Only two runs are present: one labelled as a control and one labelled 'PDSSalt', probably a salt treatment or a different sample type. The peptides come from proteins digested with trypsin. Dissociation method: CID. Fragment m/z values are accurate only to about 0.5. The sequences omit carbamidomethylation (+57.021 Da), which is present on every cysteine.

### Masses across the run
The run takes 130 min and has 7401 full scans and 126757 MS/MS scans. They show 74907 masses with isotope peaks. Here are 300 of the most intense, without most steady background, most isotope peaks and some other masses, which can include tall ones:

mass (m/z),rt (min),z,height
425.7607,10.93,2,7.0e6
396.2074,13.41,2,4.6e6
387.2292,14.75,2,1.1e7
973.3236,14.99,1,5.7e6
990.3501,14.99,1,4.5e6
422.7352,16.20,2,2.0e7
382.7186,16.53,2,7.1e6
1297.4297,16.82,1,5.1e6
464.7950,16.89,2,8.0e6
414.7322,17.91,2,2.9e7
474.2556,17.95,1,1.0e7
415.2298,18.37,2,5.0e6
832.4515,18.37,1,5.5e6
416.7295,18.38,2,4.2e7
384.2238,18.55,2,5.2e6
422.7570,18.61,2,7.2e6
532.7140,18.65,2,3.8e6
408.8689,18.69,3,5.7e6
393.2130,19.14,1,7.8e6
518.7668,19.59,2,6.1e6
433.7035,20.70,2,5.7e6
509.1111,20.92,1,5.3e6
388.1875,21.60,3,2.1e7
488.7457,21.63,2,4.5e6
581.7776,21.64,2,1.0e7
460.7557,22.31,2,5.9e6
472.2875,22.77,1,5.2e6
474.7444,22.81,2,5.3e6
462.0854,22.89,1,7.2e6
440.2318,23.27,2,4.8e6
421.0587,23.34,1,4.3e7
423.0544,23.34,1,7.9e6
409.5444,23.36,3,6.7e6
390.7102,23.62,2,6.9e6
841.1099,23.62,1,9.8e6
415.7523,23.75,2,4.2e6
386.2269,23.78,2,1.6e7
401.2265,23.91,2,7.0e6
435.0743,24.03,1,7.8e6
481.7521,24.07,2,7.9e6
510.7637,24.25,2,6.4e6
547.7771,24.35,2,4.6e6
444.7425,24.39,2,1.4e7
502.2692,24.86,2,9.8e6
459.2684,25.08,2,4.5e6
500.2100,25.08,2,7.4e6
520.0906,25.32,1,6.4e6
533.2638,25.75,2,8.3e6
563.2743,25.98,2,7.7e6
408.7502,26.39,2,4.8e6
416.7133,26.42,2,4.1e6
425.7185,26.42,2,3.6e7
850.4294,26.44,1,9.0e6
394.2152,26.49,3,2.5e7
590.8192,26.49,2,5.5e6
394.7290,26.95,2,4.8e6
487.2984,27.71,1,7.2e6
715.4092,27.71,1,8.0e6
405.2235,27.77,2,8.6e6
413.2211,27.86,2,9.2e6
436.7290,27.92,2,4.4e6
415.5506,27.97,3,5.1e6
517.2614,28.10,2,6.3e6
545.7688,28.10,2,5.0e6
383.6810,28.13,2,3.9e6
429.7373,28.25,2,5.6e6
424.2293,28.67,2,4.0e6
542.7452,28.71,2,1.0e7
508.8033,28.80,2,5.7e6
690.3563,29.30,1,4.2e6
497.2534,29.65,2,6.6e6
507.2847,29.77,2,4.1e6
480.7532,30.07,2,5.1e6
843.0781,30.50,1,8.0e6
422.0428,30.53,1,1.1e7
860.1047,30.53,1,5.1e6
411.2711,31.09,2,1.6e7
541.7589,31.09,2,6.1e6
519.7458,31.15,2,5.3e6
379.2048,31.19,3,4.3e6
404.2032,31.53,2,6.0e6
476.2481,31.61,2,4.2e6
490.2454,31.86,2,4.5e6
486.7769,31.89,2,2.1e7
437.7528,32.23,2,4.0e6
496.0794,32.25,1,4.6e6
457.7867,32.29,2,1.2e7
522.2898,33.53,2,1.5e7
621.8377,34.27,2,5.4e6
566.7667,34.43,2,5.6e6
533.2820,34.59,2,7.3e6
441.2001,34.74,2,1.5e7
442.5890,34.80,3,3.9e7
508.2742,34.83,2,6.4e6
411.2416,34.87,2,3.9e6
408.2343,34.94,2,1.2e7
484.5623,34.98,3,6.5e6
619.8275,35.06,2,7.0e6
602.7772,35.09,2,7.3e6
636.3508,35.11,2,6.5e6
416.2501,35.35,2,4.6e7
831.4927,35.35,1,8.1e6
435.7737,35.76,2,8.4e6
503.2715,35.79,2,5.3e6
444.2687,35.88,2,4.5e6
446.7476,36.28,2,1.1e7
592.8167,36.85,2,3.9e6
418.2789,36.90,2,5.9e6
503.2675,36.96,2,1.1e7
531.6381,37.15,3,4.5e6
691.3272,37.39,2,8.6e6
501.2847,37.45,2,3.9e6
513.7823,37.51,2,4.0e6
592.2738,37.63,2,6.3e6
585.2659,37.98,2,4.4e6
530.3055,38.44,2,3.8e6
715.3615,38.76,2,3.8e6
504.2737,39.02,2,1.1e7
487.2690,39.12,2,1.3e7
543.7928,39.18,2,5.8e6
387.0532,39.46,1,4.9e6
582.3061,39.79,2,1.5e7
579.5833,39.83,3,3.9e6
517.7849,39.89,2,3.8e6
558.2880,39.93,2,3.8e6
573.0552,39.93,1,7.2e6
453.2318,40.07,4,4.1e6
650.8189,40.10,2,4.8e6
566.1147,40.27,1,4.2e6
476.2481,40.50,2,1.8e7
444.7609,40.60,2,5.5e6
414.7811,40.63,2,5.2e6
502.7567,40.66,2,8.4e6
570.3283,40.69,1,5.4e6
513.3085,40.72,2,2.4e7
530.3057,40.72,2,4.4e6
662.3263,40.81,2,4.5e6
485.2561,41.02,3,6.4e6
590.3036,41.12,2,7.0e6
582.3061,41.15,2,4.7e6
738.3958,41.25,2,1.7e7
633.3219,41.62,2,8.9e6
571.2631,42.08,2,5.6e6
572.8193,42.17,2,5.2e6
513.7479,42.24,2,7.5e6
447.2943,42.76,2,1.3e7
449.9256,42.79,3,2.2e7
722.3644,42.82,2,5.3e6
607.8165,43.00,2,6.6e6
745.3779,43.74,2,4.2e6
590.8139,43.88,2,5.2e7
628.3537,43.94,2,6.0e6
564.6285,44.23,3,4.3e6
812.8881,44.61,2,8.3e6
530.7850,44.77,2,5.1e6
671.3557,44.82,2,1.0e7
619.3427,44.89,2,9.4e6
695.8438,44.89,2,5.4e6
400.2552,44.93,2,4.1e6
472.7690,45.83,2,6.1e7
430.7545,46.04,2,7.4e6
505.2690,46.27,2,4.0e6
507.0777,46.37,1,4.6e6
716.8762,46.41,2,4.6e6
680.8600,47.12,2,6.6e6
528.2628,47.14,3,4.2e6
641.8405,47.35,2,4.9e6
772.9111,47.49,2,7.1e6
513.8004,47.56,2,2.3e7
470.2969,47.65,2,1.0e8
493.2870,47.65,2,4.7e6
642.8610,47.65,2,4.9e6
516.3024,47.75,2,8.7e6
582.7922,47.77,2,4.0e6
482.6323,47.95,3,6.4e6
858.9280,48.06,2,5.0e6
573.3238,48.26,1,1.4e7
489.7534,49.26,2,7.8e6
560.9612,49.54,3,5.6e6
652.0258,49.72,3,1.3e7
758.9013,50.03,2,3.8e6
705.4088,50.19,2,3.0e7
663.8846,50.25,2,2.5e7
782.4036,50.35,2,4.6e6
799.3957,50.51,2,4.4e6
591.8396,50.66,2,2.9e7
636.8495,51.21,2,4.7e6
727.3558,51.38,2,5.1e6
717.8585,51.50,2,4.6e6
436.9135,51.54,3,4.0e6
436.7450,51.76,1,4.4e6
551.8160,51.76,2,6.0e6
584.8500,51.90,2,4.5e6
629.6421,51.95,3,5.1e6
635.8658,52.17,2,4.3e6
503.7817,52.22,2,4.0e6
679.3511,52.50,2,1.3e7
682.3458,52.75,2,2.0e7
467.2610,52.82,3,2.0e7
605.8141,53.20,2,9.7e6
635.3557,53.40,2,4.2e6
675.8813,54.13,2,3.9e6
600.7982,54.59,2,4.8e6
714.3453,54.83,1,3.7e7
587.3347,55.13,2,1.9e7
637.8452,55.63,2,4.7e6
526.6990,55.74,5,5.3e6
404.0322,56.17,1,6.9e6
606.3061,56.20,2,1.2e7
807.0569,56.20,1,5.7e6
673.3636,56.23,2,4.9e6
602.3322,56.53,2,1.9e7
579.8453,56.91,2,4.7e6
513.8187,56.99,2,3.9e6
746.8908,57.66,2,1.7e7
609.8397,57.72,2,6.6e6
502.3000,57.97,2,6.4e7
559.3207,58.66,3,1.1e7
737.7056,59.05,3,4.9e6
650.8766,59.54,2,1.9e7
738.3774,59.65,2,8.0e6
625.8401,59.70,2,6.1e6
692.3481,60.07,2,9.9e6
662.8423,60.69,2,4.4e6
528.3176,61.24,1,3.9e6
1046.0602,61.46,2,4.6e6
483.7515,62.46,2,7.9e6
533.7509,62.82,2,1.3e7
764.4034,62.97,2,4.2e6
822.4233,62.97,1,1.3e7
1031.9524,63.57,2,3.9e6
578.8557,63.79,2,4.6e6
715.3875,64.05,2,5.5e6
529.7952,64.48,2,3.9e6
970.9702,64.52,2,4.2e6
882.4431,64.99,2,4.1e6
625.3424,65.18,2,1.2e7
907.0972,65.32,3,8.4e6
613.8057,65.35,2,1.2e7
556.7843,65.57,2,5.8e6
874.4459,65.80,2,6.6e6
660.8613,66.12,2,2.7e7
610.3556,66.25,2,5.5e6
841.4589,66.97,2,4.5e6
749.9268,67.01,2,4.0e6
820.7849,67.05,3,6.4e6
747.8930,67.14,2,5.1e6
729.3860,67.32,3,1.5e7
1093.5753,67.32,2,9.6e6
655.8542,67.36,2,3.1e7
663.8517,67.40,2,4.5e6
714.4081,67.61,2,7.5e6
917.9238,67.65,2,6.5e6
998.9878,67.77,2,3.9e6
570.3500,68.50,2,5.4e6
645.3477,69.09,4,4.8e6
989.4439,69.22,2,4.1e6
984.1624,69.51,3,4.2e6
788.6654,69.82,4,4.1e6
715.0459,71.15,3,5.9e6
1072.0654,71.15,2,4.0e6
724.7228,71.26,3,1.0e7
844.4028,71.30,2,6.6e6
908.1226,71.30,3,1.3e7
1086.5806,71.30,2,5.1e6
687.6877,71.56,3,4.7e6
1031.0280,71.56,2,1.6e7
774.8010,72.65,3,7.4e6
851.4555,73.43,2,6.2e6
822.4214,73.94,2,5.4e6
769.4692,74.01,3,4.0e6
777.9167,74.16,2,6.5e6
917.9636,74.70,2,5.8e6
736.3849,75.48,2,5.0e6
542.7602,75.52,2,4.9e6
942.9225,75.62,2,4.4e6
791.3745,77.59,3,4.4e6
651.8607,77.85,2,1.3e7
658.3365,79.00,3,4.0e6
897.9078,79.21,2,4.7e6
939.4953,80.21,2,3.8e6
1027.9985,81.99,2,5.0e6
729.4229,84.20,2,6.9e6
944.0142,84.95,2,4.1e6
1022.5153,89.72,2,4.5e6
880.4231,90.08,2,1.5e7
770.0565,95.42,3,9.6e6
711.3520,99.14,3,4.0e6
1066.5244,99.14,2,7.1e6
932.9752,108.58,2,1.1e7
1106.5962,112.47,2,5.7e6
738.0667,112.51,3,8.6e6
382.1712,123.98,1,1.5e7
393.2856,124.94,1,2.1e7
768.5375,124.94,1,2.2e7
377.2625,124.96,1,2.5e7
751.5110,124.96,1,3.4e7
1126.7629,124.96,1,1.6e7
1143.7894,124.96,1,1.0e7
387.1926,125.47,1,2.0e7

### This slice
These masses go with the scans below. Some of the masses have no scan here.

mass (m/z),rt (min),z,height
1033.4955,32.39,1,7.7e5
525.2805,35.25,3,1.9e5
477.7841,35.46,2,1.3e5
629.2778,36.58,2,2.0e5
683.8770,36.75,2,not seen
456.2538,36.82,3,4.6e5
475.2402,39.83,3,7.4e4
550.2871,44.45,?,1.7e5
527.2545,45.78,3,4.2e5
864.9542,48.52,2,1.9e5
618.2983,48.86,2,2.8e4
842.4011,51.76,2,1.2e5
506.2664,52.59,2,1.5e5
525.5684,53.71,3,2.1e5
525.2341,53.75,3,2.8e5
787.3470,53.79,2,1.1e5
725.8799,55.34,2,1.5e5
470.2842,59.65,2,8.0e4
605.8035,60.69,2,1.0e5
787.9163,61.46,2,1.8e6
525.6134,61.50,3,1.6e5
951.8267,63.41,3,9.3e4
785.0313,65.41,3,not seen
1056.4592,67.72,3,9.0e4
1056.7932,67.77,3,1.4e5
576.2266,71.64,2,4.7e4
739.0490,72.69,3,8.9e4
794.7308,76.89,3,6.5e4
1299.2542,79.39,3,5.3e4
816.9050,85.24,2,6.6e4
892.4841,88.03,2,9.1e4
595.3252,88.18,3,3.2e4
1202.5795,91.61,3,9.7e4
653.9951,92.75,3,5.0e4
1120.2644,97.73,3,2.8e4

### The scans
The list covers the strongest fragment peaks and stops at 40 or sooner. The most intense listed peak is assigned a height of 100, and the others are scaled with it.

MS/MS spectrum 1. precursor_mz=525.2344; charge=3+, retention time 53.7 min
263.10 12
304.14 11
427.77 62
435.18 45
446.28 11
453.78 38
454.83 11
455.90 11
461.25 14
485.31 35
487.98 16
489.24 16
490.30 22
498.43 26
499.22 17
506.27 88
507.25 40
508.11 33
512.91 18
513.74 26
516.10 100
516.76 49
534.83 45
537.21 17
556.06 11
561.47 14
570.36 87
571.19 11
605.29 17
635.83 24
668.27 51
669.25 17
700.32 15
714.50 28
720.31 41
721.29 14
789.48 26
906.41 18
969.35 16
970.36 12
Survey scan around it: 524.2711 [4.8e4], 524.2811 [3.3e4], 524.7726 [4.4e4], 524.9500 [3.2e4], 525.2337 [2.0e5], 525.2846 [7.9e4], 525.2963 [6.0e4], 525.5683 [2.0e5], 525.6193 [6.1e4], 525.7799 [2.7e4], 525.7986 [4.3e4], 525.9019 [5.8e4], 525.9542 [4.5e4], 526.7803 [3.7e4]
Annotated peaks: 304.14 y2 +ER; 435.18 y3 +M; 506.27 y4 +A; 605.29 y5 +V; 720.31 y6 +D; 906.41 y7 +W; 453.78 y7(2+); 537.21 b5; 668.27 b6 +M; 427.77 b7(2+) +W; 969.35 b8 +D; 485.31 b8(2+); 534.83 b9(2+) +V; 570.36 b10(2+) +A; 635.83 b11(2+) +M; 700.32 b12(2+) +E; 489.24 y4-17; 561.47 b10-18(2+); 507.25 y4 isotope; 669.25 b6 isotope; 721.29 y6 isotope; 970.36 b8 isotope
Proposed sequence: HIGNDMWDVAMER
Estimated confidence: 99%

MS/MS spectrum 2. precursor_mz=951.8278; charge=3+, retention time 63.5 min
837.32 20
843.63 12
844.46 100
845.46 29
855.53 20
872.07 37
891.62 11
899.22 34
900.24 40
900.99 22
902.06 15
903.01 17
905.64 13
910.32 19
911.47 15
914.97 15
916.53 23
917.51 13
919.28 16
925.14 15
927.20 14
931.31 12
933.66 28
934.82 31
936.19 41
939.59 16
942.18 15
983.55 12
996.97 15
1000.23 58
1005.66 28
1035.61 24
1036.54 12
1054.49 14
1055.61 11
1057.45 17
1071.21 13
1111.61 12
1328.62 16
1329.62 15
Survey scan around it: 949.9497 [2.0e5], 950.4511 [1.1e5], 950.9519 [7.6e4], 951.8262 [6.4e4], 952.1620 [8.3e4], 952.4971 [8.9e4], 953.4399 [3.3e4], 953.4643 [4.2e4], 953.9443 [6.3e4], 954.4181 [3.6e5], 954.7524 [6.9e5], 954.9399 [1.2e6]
Annotated peaks: 844.46 y8; 1057.45 y11 +GGV; 843.63 y19(2+); 872.07 y20(2+) +G; 900.24 y21(2+) +G; 936.19 y22(2+) +A; 1000.23 y24(2+) +GA; 1035.61 y25(2+) +A; 1071.21 y26(2+) +A; 855.53 b9; 983.55 b11 +GA; 1054.49 b12 +A; 1111.61 b13 +G; 899.22 b22(2+); 1005.66 b25(2+) +GGV; 845.46 y8 isotope; 1055.61 b12 isotope
Proposed sequence: VTVTQLAAAGAAGGPSGGTTGAGGVPSADVSLR
Estimated confidence: 90%

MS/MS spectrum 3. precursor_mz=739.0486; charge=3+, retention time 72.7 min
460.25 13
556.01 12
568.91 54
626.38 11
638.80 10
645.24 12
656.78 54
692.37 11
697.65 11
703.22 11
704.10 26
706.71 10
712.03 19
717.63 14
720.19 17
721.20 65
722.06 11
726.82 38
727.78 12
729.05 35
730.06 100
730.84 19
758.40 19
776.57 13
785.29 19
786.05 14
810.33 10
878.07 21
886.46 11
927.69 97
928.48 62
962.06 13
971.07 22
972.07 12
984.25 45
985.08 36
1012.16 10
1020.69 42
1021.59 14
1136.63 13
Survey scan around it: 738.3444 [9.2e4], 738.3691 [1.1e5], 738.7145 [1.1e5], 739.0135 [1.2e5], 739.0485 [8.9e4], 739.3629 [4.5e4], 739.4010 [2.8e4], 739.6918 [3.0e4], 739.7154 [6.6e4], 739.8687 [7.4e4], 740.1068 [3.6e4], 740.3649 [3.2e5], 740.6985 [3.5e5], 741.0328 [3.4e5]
Annotated peaks: 460.25 y3 +WVR; 645.24 y5 +NA; 758.40 y6 +L; 726.82 y12(2+); 729.05 b14(2+); 785.29 b15(2+) +L; 878.07 b17(2+) +NA; 971.07 b18(2+) +W; 1020.69 b19(2+) +V; 556.01 b11-18(2+); 962.06 b18-18(2+)
Proposed sequence: GHGVTPDVTTYNTLLNAWVR as its M+1 isotope
Estimated confidence: 80%

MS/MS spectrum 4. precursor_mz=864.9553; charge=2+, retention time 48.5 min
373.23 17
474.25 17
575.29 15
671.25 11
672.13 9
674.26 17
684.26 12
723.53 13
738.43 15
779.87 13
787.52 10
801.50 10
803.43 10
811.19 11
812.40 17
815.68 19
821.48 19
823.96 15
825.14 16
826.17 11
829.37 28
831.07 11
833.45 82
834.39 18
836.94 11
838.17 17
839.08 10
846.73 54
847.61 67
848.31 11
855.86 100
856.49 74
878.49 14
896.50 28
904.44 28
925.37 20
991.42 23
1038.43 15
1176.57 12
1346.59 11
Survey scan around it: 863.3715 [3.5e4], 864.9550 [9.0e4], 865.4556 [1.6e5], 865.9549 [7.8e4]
Annotated peaks: 833.45 y8; 904.44 y9 +A; 991.42 y10 +S; 1176.57 y12 +GQ; 1346.59 y14 +GL; 723.53 y15(2+) +V; 779.87 y16(2+) +L; 815.68 y17(2+) +A; 738.43 b8; 896.50 b10 +SA; 878.49 b10-18; 855.86 precursor-18(2+); 834.39 y8 isotope
Proposed sequence: VALVGLGQSAPSTAAACR
Estimated confidence: 90%

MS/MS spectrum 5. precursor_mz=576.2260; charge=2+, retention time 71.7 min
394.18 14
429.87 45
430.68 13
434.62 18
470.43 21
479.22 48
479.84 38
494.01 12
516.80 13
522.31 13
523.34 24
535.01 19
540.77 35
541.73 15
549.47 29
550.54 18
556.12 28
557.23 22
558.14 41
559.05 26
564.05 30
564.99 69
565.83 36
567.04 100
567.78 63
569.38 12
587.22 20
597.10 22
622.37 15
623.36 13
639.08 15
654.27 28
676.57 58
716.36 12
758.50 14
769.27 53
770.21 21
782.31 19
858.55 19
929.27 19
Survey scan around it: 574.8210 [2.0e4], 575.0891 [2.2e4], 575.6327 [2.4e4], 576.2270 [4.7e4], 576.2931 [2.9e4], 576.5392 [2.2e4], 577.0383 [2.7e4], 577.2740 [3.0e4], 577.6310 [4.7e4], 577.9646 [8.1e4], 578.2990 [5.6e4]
Annotated peaks: 587.22 y5; 564.99 b5; 622.37 b6 +G; 782.31 b7 +C; 929.27 b8 +F; 567.04 precursor-18(2+)
Proposed sequence: NFSDTGCFGF
Estimated confidence: 50%

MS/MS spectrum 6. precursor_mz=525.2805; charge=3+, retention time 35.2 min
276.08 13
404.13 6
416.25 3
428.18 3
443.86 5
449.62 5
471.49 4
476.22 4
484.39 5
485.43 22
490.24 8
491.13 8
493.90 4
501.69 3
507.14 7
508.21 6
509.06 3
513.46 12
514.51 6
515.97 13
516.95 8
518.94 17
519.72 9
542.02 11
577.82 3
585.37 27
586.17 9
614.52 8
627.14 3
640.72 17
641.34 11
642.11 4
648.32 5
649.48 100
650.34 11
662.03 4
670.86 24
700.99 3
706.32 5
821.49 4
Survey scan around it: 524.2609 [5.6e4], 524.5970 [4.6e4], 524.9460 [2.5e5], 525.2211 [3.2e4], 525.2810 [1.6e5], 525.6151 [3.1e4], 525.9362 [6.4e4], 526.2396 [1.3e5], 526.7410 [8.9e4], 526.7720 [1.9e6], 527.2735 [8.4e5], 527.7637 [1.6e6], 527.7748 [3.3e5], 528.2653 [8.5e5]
Annotated peaks: 449.62 y9(2+); 485.43 y10(2+) +A; 542.02 y11(2+) +I; 585.37 y12(2+) +S; 649.48 y13(2+) +Q; 276.08 b2 +FQ; 404.13 b3 +Q; 491.13 b4 +S; 443.86 b9(2+); 428.18 y3-18; 518.94 precursor-18(3+)
Proposed sequence: FQQSIAPGGLAGDRR as its M+1 isotope
Estimated confidence: 90%

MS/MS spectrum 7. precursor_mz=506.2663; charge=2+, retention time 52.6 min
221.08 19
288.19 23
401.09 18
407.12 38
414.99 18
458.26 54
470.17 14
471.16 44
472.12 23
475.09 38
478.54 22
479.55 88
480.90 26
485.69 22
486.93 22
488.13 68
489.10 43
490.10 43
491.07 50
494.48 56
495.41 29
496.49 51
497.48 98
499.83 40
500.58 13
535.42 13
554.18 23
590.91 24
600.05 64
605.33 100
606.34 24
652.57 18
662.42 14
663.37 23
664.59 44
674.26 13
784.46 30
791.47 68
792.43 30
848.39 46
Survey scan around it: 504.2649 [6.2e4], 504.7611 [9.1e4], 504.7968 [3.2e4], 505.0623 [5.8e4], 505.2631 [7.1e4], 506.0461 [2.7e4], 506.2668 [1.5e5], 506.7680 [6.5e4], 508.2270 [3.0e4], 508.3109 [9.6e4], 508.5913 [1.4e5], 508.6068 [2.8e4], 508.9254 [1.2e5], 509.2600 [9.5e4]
Annotated peaks: 288.19 y2 +LR; 458.26 y4 +GL; 605.33 y5 +F; 791.47 y7 +GE; 848.39 y8 +G; 221.08 b2 +YG; 407.12 b4 +GE; 554.18 b5 +F; 497.48 precursor-18(2+); 606.34 y5 isotope; 792.43 y7 isotope
Proposed sequence: YGGEFGLLR
Estimated confidence: 99%

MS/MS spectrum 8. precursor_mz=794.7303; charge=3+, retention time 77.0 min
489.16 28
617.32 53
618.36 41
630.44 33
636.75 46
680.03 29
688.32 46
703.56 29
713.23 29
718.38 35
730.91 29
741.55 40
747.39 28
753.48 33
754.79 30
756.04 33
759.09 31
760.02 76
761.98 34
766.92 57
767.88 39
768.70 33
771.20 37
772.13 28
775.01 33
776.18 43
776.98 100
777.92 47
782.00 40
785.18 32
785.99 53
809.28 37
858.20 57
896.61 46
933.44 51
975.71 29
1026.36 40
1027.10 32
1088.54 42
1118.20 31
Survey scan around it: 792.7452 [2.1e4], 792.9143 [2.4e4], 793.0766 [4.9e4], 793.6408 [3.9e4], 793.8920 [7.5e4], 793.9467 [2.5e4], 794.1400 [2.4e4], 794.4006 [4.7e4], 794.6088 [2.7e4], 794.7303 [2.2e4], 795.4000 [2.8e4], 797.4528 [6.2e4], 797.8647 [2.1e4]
Annotated peaks: 489.16 y5; 617.32 y7 +GA; 688.32 y8 +A; 753.48 y15(2+); 1026.36 y20(2+); 1088.54 b10; 975.71 b19(2+); 1118.20 b22(2+) +GDL; 747.39 a7
Proposed sequence: VTEPGQYTLVFANCLAGAGGDLK as its M+1 isotope
Estimated confidence: 90%

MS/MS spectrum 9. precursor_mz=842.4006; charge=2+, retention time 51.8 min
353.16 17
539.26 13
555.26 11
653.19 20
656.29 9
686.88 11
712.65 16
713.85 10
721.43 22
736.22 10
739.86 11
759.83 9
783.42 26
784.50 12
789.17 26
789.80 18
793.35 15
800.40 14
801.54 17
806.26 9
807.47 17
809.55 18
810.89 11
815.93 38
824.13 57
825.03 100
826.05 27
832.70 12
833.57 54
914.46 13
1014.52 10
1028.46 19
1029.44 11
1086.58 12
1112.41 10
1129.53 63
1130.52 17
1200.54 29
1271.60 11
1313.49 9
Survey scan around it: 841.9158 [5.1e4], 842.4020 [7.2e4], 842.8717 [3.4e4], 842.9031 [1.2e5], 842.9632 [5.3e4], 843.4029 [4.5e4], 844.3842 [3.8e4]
Annotated peaks: 539.26 y4; 653.19 y5 +N; 800.40 y6 +F; 914.46 y7 +N; 1028.46 y8 +N; 1129.53 y9 +T; 1200.54 y10 +A; 1313.49 y11 +L; 721.43 y12(2+) +Q; 555.26 b5; 656.29 b6 +T; 783.42 y6-17; 353.16 b3-18; 1014.52 b9-17; 833.57 precursor-18(2+); 784.50 y6-17 isotope; 1029.44 y8 isotope; 1130.52 y9 isotope
Proposed sequence: ELQLATNNFNYDNK
Estimated confidence: 99%

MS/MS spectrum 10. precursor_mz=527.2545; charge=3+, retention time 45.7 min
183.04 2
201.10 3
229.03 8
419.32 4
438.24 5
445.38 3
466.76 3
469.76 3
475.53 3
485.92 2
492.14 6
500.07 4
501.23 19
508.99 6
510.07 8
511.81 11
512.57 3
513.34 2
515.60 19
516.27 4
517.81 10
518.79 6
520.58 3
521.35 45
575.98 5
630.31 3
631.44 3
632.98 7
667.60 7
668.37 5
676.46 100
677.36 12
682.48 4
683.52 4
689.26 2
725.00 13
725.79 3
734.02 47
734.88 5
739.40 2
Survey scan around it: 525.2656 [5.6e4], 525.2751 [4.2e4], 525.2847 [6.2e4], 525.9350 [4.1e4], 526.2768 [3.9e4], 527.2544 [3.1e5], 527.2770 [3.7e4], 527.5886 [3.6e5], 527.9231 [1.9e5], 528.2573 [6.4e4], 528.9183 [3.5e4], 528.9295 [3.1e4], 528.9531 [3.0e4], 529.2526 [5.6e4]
Annotated peaks: 689.26 y5; 438.24 y7(2+) +SV; 511.81 y8(2+) +F; 575.98 y9(2+) +Q; 632.98 y10(2+) +N; 676.46 y11(2+) +S; 734.02 y12(2+) +D; 229.03 b2 +ID; 725.00 y12-18(2+); 201.10 a2; 521.35 precursor-18(3+)
Proposed sequence: IDSNQFSVTEHFR
Estimated confidence: 98%

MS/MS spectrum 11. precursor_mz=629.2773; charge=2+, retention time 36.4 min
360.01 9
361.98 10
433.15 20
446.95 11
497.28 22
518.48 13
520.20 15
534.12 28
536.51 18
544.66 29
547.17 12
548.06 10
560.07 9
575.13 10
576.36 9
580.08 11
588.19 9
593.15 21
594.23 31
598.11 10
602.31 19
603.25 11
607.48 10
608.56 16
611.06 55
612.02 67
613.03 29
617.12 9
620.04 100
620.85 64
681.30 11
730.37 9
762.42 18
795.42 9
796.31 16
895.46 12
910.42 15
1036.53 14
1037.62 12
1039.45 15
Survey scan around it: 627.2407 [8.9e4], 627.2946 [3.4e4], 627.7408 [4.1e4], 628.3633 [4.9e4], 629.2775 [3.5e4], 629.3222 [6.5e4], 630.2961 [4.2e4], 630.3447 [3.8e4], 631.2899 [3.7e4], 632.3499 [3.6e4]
Annotated peaks: 433.15 y5; 534.12 y6 +T; 681.30 y7 +F; 796.31 y8 +D; 910.42 y9 +N; 1039.45 y10 +E; 520.20 y10(2+); 560.07 b5-17; 620.04 precursor-18(2+)
Proposed sequence: FAENDFTGGGSR
Estimated confidence: 99%

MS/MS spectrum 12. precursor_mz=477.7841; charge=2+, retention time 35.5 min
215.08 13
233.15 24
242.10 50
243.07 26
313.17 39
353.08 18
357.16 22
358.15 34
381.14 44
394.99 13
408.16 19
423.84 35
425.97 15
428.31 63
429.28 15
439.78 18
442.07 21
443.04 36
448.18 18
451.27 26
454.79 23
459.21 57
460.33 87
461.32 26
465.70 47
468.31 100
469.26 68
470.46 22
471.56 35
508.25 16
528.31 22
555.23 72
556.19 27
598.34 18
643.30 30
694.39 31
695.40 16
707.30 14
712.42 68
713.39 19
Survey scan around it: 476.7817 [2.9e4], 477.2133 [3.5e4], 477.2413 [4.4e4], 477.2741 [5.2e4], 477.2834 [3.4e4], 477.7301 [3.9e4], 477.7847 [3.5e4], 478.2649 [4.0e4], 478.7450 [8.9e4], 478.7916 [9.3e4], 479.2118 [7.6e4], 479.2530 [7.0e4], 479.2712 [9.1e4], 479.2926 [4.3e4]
Annotated peaks: 712.42 y6; 243.07 b2 +LE; 242.10 y2-18; 215.08 a2; 357.16 b3 or y3; 598.34 y5 or b5; 713.39 y6 isotope
Proposed sequence: LENQLPLK
Estimated confidence: 70%

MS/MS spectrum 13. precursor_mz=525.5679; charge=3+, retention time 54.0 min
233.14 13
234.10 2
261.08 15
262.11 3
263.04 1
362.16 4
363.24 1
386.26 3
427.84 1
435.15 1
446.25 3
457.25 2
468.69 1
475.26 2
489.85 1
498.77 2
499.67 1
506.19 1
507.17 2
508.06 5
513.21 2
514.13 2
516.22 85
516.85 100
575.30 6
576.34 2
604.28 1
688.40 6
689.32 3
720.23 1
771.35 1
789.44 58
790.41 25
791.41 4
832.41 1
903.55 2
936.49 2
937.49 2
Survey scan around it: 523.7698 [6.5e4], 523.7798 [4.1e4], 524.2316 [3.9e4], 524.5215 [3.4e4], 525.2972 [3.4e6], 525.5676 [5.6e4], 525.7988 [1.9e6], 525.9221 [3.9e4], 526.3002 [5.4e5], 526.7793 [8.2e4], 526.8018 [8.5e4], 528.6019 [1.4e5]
Annotated peaks: 233.14 b2-18
Proposed sequence: HIGNDMWDVAMER as its M+1 isotope
Estimated confidence: 40%

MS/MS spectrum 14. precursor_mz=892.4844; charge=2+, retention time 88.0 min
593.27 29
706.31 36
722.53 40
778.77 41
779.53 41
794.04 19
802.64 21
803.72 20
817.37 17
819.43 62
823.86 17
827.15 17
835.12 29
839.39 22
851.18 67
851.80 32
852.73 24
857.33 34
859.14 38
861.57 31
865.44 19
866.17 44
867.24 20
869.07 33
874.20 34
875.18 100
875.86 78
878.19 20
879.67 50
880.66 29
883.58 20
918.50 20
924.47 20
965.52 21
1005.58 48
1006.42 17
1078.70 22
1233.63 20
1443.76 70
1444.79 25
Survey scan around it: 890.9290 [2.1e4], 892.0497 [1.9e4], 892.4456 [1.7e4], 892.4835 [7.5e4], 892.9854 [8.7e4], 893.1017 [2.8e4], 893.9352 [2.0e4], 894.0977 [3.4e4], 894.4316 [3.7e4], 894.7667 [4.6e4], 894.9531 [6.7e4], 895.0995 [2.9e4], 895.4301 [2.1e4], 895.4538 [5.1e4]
Annotated peaks: 593.27 y5; 706.31 y6 +L; 819.43 y7 +I; 918.50 y8 +V; 1005.58 y9 +S; 1233.63 y11 +DL; 1443.76 y13 +PI; 722.53 y13(2+); 779.53 b7; 965.52 b9 +SV; 1078.70 b10 +I; 827.15 y15-18(2+); 883.58 precursor-18(2+); 1006.42 y9 isotope; 1444.79 y13 isotope
Proposed sequence: LNLPIDLSVILNDCGK
Estimated confidence: 99%

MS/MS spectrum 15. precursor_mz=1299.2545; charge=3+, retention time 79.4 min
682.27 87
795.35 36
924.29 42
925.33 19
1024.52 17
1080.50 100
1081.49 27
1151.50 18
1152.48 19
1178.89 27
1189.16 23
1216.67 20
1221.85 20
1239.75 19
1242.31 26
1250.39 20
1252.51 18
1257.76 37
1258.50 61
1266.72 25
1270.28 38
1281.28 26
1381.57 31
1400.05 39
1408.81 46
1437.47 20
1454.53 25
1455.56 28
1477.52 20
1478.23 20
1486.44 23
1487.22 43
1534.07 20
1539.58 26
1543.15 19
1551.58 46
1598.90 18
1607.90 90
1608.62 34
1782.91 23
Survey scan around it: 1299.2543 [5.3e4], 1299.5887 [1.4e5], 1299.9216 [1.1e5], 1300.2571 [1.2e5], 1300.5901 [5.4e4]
Annotated peaks: 682.27 y5; 795.35 y6 +L; 924.29 y7 +E; 1080.50 y9 +GV; 1151.50 y10 +A; 1252.51 y11 +T; 1381.57 y12 +E; 1539.58 y14 +SA; 1454.53 b13; 1551.58 b14 +P; 1178.89 b21(2+); 1258.50 b23(2+) +SA; 1408.81 b26(2+) +ETA; 1486.44 b28(2+) +GV; 1607.90 b30(2+) +EL; 1782.91 y32-18(2+); 1477.52 b28-18(2+); 1598.90 b30-18(2+); 925.33 y7 isotope; 1081.49 y9 isotope; 1455.56 b13 isotope
Proposed sequence: LVTPEGDEHEFEAPDDAYILDSAETAGVELPYSCR
Estimated confidence: 90%

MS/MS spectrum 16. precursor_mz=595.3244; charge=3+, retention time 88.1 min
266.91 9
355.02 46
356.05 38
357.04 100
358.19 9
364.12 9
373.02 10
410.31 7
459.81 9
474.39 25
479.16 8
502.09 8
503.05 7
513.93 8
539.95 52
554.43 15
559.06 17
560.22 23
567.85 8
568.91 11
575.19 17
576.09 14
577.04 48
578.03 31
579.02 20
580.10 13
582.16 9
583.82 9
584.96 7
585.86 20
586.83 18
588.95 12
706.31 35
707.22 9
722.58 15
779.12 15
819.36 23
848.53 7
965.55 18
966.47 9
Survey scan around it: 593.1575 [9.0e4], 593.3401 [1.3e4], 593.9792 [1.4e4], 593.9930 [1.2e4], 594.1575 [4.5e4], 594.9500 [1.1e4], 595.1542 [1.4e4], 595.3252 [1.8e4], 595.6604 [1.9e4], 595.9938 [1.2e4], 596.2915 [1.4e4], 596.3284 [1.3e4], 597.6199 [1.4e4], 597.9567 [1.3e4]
Same neutral mass as scan 14, at another charge and at about the same time. Recurring here: that scan's b9, y6, y7 and y13(2+).
Annotated peaks: 364.12 y3 +CGK; 479.16 y4 +D; 706.31 y6 +LN; 819.36 y7 +I; 459.81 y8(2+) +V; 560.22 y10(2+) +LS; 722.58 y13(2+) +PID; 779.12 y14(2+) +L; 965.55 b9; 539.95 b10(2+) +I; 575.19 y5-18; 848.53 b8-18; 474.39 b9-18(2+); 707.22 y6 isotope; 966.47 b9 isotope
Proposed sequence: LNLPIDLSVILNDCGK
Estimated confidence: 99%

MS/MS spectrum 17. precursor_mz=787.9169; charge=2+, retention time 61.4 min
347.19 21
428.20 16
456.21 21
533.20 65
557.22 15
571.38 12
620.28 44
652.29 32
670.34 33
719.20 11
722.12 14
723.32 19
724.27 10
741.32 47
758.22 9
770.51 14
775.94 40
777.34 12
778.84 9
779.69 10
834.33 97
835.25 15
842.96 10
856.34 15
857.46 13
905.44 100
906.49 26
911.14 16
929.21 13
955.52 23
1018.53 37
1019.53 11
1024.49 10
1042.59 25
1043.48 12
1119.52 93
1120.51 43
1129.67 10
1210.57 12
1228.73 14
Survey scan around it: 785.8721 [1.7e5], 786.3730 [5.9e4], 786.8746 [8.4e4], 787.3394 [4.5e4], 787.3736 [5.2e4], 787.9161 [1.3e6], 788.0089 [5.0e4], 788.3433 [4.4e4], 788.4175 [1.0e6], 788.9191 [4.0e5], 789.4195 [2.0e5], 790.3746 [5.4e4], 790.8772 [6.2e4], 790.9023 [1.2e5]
Annotated peaks: 347.19 y3 +AEK; 533.20 y5 +SV; 620.28 y6 +S; 834.33 y8 +DV; 905.44 y9 +A; 1018.53 y10 +L; 1119.52 y11 +T; 456.21 b5; 557.22 b6 +T; 670.34 b7 +L; 741.32 b8 +A; 856.34 b9 +D; 955.52 b10 +V; 1042.59 b11 +S; 1129.67 b12 +S; 1228.73 b13 +V; 652.29 b7-18; 723.32 b8-18; 1024.49 b11-18; 1210.57 b13-18; 428.20 a5 or y4-18; 778.84 precursor-18(2+); 724.27 b8-18 isotope; 835.25 y8 isotope; 906.49 y9 isotope; 1019.53 y10 isotope; 1043.48 b11 isotope; 1120.51 y11 isotope
Proposed sequence: AVDGITLADVSSVAEK
Estimated confidence: 99%

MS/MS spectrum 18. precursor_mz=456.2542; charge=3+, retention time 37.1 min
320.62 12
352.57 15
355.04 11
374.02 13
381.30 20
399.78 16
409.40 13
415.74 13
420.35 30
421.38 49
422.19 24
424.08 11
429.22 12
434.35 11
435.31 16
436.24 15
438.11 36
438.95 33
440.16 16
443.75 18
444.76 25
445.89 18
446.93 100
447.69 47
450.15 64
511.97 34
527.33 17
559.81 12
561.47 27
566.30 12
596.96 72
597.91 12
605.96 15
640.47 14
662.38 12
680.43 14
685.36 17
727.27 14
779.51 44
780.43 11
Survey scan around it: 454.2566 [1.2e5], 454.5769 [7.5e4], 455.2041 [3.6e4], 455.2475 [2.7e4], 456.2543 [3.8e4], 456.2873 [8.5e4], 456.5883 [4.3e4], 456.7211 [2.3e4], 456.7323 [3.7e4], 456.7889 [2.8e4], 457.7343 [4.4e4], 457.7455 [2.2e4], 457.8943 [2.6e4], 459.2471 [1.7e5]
Annotated peaks: 438.11 y9(2+); 511.97 y10(2+) +F; 596.96 y12(2+) +AV; 640.47 y13(2+) +S; 420.35 b8(2+); 561.47 b12(2+) or y11(2+)
Proposed sequence: SSAVFIPHGPGAVK
Estimated confidence: 99%

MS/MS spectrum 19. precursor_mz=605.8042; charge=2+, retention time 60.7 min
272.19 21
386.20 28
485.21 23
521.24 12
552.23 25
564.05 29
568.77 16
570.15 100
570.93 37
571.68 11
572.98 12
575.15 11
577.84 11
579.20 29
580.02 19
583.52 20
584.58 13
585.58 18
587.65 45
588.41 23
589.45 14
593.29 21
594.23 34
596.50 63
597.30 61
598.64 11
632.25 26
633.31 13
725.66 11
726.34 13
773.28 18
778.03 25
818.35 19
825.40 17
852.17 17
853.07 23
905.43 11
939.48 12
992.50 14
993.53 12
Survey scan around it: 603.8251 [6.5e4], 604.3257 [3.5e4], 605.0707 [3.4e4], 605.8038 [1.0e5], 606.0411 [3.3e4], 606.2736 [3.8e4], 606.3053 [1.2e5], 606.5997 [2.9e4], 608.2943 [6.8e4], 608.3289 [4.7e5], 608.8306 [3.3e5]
Annotated peaks: 272.19 y2 +PR; 386.20 y3 +N; 485.21 y4 +V; 632.25 y5 +F; 818.35 y6 +W; 905.43 y7 +S; 992.50 y8 +S; 570.15 y9(2+) +F; 579.20 b5; 726.34 b6 +F; 825.40 b7 +V; 939.48 b8 +N; 596.50 precursor-18(2+); 633.31 y5 isotope
Proposed sequence: AFSSWFVNPR
Estimated confidence: 99%

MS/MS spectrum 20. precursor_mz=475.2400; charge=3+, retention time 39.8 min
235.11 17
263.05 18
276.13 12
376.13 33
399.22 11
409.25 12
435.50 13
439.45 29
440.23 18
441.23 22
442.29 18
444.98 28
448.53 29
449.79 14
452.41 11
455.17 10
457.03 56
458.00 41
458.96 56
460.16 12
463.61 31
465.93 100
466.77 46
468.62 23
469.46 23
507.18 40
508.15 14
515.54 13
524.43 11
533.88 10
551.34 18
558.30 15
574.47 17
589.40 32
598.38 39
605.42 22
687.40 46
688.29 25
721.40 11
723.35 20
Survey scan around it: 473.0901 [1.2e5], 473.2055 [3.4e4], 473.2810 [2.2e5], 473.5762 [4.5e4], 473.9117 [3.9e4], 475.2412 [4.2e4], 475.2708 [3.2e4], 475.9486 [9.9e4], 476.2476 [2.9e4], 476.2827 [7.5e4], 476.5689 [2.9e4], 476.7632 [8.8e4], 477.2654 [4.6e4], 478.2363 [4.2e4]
Annotated peaks: 376.13 y3 +SNR; 507.18 y4 +M; 721.40 y6 +DV; 574.47 y10(2+); 276.13 b2 +FK; 409.25 b7(2+); 458.96 b8(2+) +V; 524.43 b9(2+) +M; 508.15 y4 isotope
Proposed sequence: FKPLSEDVMSNR as its M+1 isotope
Estimated confidence: 99%

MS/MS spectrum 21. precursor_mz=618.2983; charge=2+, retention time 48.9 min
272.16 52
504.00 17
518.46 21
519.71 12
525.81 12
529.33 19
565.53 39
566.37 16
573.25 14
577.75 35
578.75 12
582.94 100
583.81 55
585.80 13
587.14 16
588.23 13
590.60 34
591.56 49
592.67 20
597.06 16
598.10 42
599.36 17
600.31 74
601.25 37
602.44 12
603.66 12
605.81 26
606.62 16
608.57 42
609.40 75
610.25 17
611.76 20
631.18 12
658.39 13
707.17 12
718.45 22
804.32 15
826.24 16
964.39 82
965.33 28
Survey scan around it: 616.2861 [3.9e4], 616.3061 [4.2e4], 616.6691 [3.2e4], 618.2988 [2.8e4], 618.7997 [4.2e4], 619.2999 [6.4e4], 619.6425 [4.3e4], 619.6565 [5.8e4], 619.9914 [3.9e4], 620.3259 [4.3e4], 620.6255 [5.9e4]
Annotated peaks: 272.16 y2 +PR; 529.33 y5 +SGI; 658.39 y6 +E; 582.94 y10(2+); 707.17 b6; 964.39 b9 +SGI; 609.40 precursor-18(2+); 965.33 b9 isotope
Proposed sequence: ADYDLESGIPR
Estimated confidence: 90%

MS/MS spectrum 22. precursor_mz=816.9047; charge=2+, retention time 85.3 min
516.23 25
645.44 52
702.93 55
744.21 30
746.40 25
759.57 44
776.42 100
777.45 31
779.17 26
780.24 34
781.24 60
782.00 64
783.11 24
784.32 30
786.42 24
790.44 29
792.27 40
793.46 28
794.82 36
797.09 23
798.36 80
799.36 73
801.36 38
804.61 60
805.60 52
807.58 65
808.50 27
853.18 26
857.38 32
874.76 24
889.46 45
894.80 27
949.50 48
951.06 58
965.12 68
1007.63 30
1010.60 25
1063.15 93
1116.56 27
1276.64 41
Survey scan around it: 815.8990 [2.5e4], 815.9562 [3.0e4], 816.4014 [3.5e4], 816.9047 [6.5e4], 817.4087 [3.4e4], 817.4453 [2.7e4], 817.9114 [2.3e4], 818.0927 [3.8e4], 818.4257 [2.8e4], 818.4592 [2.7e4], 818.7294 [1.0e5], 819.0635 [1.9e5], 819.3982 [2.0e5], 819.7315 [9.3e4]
Annotated peaks: 516.23 y4; 645.44 y5 +E; 776.42 y6 +M; 889.46 y7 +L; 1116.56 y9 +NL; 1276.64 y10 +C; 702.93 y12(2+) +GA; 759.57 y13(2+) +I; 744.21 b7; 857.38 b8 +L; 807.58 precursor-18(2+); 777.45 y6 isotope
Proposed sequence: DIGACNLLMELDLR
Estimated confidence: 99%

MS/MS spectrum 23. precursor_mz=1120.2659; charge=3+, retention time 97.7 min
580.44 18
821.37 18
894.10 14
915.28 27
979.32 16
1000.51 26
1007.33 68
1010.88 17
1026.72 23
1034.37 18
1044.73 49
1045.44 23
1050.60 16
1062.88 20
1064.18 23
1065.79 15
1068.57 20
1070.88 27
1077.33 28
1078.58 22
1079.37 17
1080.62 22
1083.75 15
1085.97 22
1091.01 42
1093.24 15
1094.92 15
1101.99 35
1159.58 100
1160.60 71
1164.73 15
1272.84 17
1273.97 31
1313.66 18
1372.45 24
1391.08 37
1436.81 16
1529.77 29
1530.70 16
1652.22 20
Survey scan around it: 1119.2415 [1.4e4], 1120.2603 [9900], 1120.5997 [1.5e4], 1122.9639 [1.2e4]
Annotated peaks: 821.37 y6; 1159.58 y9 +PQL; 580.44 y9(2+); 1272.84 y10 +L; 915.28 y16(2+); 1026.72 b10; 1313.66 b13 +SSL; 1529.77 b15 +SE; 1000.51 b20(2+); 1091.01 b22-18(2+); 1160.60 y9 isotope; 1530.70 b15 isotope
Proposed sequence: LEILDLSGNASSLSEPSVVSSLPQLQELYLR as its M+1 isotope
Estimated confidence: 90%

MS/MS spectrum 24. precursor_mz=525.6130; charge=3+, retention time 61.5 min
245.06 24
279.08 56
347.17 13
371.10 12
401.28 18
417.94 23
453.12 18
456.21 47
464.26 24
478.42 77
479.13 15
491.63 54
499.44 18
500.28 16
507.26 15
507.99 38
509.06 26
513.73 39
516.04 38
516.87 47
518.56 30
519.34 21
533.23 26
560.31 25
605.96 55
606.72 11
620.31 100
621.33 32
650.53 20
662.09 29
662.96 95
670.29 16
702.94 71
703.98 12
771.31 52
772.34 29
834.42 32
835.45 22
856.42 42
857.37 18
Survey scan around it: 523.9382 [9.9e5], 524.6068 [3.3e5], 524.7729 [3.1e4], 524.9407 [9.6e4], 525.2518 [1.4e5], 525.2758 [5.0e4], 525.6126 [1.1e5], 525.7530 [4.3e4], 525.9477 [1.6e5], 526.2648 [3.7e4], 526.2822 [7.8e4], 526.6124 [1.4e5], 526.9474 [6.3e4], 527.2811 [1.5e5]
Same neutral mass as scan 17, at another charge and at about the same time. Recurring here: scan 17's b5, b7, b9, y3, y5, y6 and y8.
Annotated peaks: 347.17 y3 +AEK; 533.23 y5 +SV; 620.31 y6 +S; 834.42 y8 +DV; 417.94 y8(2+); 453.12 y9(2+) +A; 560.31 y11(2+) +TL; 702.94 y14(2+) +DGI; 456.21 b5; 670.29 b7 +TL; 371.10 b8(2+) +A; 856.42 b9 +D; 478.42 b10(2+) +V; 650.53 b14(2+); 605.96 b13-18(2+); 621.33 y6 isotope; 835.45 y8 isotope; 857.37 b9 isotope
Proposed sequence: AVDGITLADVSSVAEK
Estimated confidence: 99%

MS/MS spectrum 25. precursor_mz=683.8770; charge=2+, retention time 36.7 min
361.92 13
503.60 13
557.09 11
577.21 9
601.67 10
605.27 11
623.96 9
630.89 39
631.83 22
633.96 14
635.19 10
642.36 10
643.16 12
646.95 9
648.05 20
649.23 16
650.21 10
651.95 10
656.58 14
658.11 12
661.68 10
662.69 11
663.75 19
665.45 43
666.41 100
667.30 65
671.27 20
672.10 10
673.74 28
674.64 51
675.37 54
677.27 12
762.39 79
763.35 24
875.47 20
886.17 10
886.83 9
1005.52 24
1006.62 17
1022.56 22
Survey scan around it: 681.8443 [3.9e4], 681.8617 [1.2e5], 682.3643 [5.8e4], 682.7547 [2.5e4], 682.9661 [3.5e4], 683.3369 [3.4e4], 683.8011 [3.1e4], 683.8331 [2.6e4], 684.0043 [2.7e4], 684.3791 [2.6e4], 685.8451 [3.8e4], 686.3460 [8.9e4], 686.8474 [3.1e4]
Annotated peaks: 665.45 y7; 762.39 y8 +P; 875.47 y9 +I; 1022.56 y10 +F; 605.27 b6; 1005.52 y10-17; 577.21 a6; 674.64 precursor-18(2+); 763.35 y8 isotope; 1006.62 y10-17 isotope
Proposed sequence: SSAVFIPHGPGAVK
Estimated confidence: 90%

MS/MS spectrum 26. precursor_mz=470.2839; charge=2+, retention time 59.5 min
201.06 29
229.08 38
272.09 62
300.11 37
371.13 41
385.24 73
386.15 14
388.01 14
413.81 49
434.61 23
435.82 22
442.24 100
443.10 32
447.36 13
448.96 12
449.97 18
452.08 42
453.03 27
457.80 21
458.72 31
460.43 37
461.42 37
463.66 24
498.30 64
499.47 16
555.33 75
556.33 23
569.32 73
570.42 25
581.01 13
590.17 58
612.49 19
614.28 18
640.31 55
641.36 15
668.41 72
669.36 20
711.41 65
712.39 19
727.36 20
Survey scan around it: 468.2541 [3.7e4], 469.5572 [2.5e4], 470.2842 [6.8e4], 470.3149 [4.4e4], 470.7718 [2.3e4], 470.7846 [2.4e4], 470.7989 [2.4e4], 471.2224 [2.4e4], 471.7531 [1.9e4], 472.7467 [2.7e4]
Annotated peaks: 385.24 y3 +IPR; 498.30 y4 +L; 569.32 y5 +A; 640.31 y6 +A; 711.41 y7 +A; 229.08 b2 +DL; 300.11 b3 +A; 371.13 b4 +A; 442.24 b5 +A; 555.33 b6 +L; 668.41 b7 +I; 201.06 a2; 272.09 y2 or a3; 386.15 y3 isotope; 443.10 b5 isotope; 499.47 y4 isotope; 556.33 b6 isotope; 570.42 y5 isotope; 641.36 y6 isotope; 669.36 b7 isotope; 712.39 y7 isotope
Proposed sequence: DLAAALIPR
Estimated confidence: 95%

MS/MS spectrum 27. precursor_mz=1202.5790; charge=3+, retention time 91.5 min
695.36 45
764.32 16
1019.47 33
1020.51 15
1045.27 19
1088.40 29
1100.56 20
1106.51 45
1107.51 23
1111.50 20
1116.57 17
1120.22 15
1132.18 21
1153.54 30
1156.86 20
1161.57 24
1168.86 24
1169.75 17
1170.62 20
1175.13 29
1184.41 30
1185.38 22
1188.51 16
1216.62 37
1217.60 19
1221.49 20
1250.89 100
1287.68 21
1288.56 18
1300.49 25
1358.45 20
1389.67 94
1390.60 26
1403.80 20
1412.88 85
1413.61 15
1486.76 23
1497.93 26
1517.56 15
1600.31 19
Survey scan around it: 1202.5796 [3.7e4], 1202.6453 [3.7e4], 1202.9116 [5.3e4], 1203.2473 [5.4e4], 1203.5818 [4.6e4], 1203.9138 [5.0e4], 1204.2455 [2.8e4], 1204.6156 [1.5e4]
Annotated peaks: 1019.47 y8; 1221.49 y10 +SD; 1389.67 y12 +PA; 695.36 y12(2+); 1517.56 y13 +Q; 1250.89 y22(2+); 1412.88 y26(2+); 1106.51 b11; 1045.27 b20(2+); 1600.31 b30(2+); 1116.57 y9-18; 1403.80 y26-18(2+); 764.32 b7-18; 1413.61 b14-17; 1088.40 y19(2+) or b11-18; 1184.41 b23-18(2+) or y21-18(2+); 1300.49 y23(2+) or b13-17; 1020.51 y8 isotope; 1107.51 b11 isotope; 1390.60 y12 isotope
Proposed sequence: LSFGTEFPGAVNPLDGAQWTQPASDGTYQYFIK
Estimated confidence: 90%

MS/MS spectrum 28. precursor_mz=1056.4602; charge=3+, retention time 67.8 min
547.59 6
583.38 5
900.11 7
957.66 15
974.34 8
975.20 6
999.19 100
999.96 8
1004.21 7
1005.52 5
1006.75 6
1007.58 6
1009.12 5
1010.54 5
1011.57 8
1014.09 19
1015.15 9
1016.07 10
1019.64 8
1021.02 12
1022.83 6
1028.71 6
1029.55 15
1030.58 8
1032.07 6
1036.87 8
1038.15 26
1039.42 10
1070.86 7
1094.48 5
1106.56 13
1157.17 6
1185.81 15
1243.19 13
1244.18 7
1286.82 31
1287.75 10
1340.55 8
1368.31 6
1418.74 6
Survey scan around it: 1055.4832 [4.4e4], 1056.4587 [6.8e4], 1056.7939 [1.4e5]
Annotated peaks: 1094.48 y9; 583.38 y10(2+) +A; 900.11 y17(2+); 1014.09 y19(2+) +LD; 1070.86 y20(2+) +N; 1106.56 y21(2+) +A; 1157.17 y22(2+) +T; 1185.81 y23(2+) +G; 1243.19 y24(2+) +D; 1286.82 y25(2+) +S; 1368.31 y26(2+) +Y; 1418.74 y27(2+) +T; 957.66 y18(2+) or b19-18(2+)
Proposed sequence: DDTTYSDGTANLDTGADFAAAPDIDHLNDR
Estimated confidence: 90%

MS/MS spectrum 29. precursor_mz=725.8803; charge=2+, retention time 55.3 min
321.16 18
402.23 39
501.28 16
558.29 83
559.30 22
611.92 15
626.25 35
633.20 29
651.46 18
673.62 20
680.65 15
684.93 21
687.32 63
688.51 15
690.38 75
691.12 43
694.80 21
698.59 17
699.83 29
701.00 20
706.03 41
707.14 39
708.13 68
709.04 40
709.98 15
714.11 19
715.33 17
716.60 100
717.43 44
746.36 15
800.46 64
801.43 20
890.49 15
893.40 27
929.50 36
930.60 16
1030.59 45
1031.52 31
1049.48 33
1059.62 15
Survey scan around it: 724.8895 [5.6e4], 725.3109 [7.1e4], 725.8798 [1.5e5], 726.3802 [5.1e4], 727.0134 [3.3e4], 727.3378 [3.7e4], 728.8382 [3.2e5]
Annotated peaks: 402.23 y3 +QVR; 501.28 y4 +V; 558.29 y5 +G; 687.32 y6 +E; 800.46 y7 +L; 929.50 y8 +E; 1030.59 y9 +T; 893.40 b8; 1049.48 b10 +GV; 633.20 b6-18; 746.36 b7-18; 716.60 precursor-18(2+); 559.30 y5 isotope; 688.51 y6 isotope; 801.43 y7 isotope; 930.60 y8 isotope; 1031.52 y9 isotope
Proposed sequence: YGSLTELEGVQVR
Estimated confidence: 99%

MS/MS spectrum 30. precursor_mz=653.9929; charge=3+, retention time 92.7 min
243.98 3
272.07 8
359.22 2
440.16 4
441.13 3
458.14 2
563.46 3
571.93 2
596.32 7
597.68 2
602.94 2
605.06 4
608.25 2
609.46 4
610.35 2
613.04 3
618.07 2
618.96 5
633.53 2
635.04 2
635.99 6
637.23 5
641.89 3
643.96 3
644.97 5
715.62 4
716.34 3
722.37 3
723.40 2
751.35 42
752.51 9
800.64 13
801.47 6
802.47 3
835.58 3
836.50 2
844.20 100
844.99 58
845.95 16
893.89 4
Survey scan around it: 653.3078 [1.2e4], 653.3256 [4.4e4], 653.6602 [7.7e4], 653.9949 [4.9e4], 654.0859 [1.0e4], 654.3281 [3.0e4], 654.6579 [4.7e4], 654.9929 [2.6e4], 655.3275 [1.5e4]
Annotated peaks: 722.37 y5; 608.25 y9(2+); 715.62 y11(2+) +DV; 751.35 y12(2+) +A; 800.64 y13(2+) +V; 844.20 y14(2+) +S; 272.07 b3 +DGV; 359.22 b4 +S; 458.14 b5 +V; 618.96 b12(2+); 440.16 b5-18
Proposed sequence: DGVSVADVEHNLFEWLK as its M+2 isotope
Estimated confidence: 95%

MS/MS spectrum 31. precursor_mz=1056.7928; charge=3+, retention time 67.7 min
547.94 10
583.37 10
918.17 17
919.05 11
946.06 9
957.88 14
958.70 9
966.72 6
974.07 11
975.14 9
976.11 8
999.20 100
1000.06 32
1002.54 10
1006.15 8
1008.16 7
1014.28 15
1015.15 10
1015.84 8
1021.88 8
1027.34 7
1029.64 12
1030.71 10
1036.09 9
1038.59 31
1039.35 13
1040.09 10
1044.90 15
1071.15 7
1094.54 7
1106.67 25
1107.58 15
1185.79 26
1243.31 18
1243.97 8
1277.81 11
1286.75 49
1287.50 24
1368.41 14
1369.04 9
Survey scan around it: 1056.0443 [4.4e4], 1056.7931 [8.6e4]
Annotated peaks: 1094.54 y9; 583.37 y10(2+) +A; 1014.28 y19(2+); 1071.15 y20(2+) +N; 1106.67 y21(2+) +A; 1185.79 y23(2+) +GT; 1243.31 y24(2+) +D; 1286.75 y25(2+) +S; 1368.41 y26(2+) +Y; 1027.34 b10; 966.72 b19(2+); 1277.81 y25-18(2+); 547.94 y9(2+) or y15(3+)
Proposed sequence: DDTTYSDGTANLDTGADFAAAPDIDHLNDR as its M+1 isotope
Estimated confidence: 90%

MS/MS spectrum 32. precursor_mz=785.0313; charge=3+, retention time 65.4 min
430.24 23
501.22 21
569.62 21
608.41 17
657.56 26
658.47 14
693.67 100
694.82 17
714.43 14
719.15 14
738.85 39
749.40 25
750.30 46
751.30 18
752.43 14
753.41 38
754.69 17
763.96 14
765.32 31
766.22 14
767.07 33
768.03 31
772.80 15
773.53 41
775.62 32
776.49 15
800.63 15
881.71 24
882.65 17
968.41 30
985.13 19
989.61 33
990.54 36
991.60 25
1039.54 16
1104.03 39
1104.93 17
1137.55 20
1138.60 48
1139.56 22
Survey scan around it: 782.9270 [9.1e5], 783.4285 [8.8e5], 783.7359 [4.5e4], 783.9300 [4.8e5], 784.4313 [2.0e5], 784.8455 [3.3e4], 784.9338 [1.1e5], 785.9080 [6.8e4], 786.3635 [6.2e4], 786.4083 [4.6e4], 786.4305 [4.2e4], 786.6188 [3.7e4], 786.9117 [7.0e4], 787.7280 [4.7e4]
Annotated peaks: 753.41 y7; 1039.54 y11; 1138.60 y12 +V; 569.62 y12(2+); 608.41 b9(2+); 693.67 b11(2+) +VA; 765.32 b13(2+) +GS; 1104.03 b20(2+); 968.41 y10 or b17(2+); 1139.56 y12 isotope
Proposed sequence: EFDERPYMFVAGSAYDGTGIK
Estimated confidence: 90%

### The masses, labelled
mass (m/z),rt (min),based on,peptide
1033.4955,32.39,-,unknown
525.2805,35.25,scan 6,FQQSIAPGGLAGDRR as its M+1 isotope
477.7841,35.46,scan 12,LENQLPLK (uncertain)
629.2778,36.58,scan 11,FAENDFTGGGSR
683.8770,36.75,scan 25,SSAVFIPHGPGAVK
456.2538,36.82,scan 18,SSAVFIPHGPGAVK
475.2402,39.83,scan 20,FKPLSEDVMSNR as its M+1 isotope
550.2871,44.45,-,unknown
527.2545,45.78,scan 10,IDSNQFSVTEHFR
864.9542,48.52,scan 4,VALVGLGQSAPSTAAACR
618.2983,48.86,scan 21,ADYDLESGIPR
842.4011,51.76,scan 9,ELQLATNNFNYDNK
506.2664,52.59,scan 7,YGGEFGLLR
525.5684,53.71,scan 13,HIGNDMWDVAMER as its M+1 isotope (only a guess)
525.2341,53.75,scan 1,HIGNDMWDVAMER
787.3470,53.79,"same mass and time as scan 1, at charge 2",HIGNDMWDVAMER
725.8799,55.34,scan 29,YGSLTELEGVQVR
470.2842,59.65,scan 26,DLAAALIPR
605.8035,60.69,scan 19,AFSSWFVNPR
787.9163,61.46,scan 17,AVDGITLADVSSVAEK
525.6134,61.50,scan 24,AVDGITLADVSSVAEK
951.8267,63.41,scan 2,VTVTQLAAAGAAGGPSGGTTGAGGVPSADVSLR
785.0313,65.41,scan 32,EFDERPYMFVAGSAYDGTGIK
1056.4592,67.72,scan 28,DDTTYSDGTANLDTGADFAAAPDIDHLNDR
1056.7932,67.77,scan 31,DDTTYSDGTANLDTGADFAAAPDIDHLNDR as its M+1 isotope
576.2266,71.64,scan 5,NFSDTGCFGF (only a guess)
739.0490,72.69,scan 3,GHGVTPDVTTYNTLLNAWVR as its M+1 isotope (uncertain)
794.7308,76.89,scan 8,VTEPGQYTLVFANCLAGAGGDLK as its M+1 isotope
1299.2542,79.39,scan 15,LVTPEGDEHEFEAPDDAYILDSAETAGVELPYSCR
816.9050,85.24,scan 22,DIGACNLLMELDLR
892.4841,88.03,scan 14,LNLPIDLSVILNDCGK
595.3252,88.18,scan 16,LNLPIDLSVILNDCGK
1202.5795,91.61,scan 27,LSFGTEFPGAVNPLDGAQWTQPASDGTYQYFIK
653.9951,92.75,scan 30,DGVSVADVEHNLFEWLK as its M+2 isotope
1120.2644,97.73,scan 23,LEILDLSGNASSLSEPSVVSSLPQLQELYLR as its M+1 isotope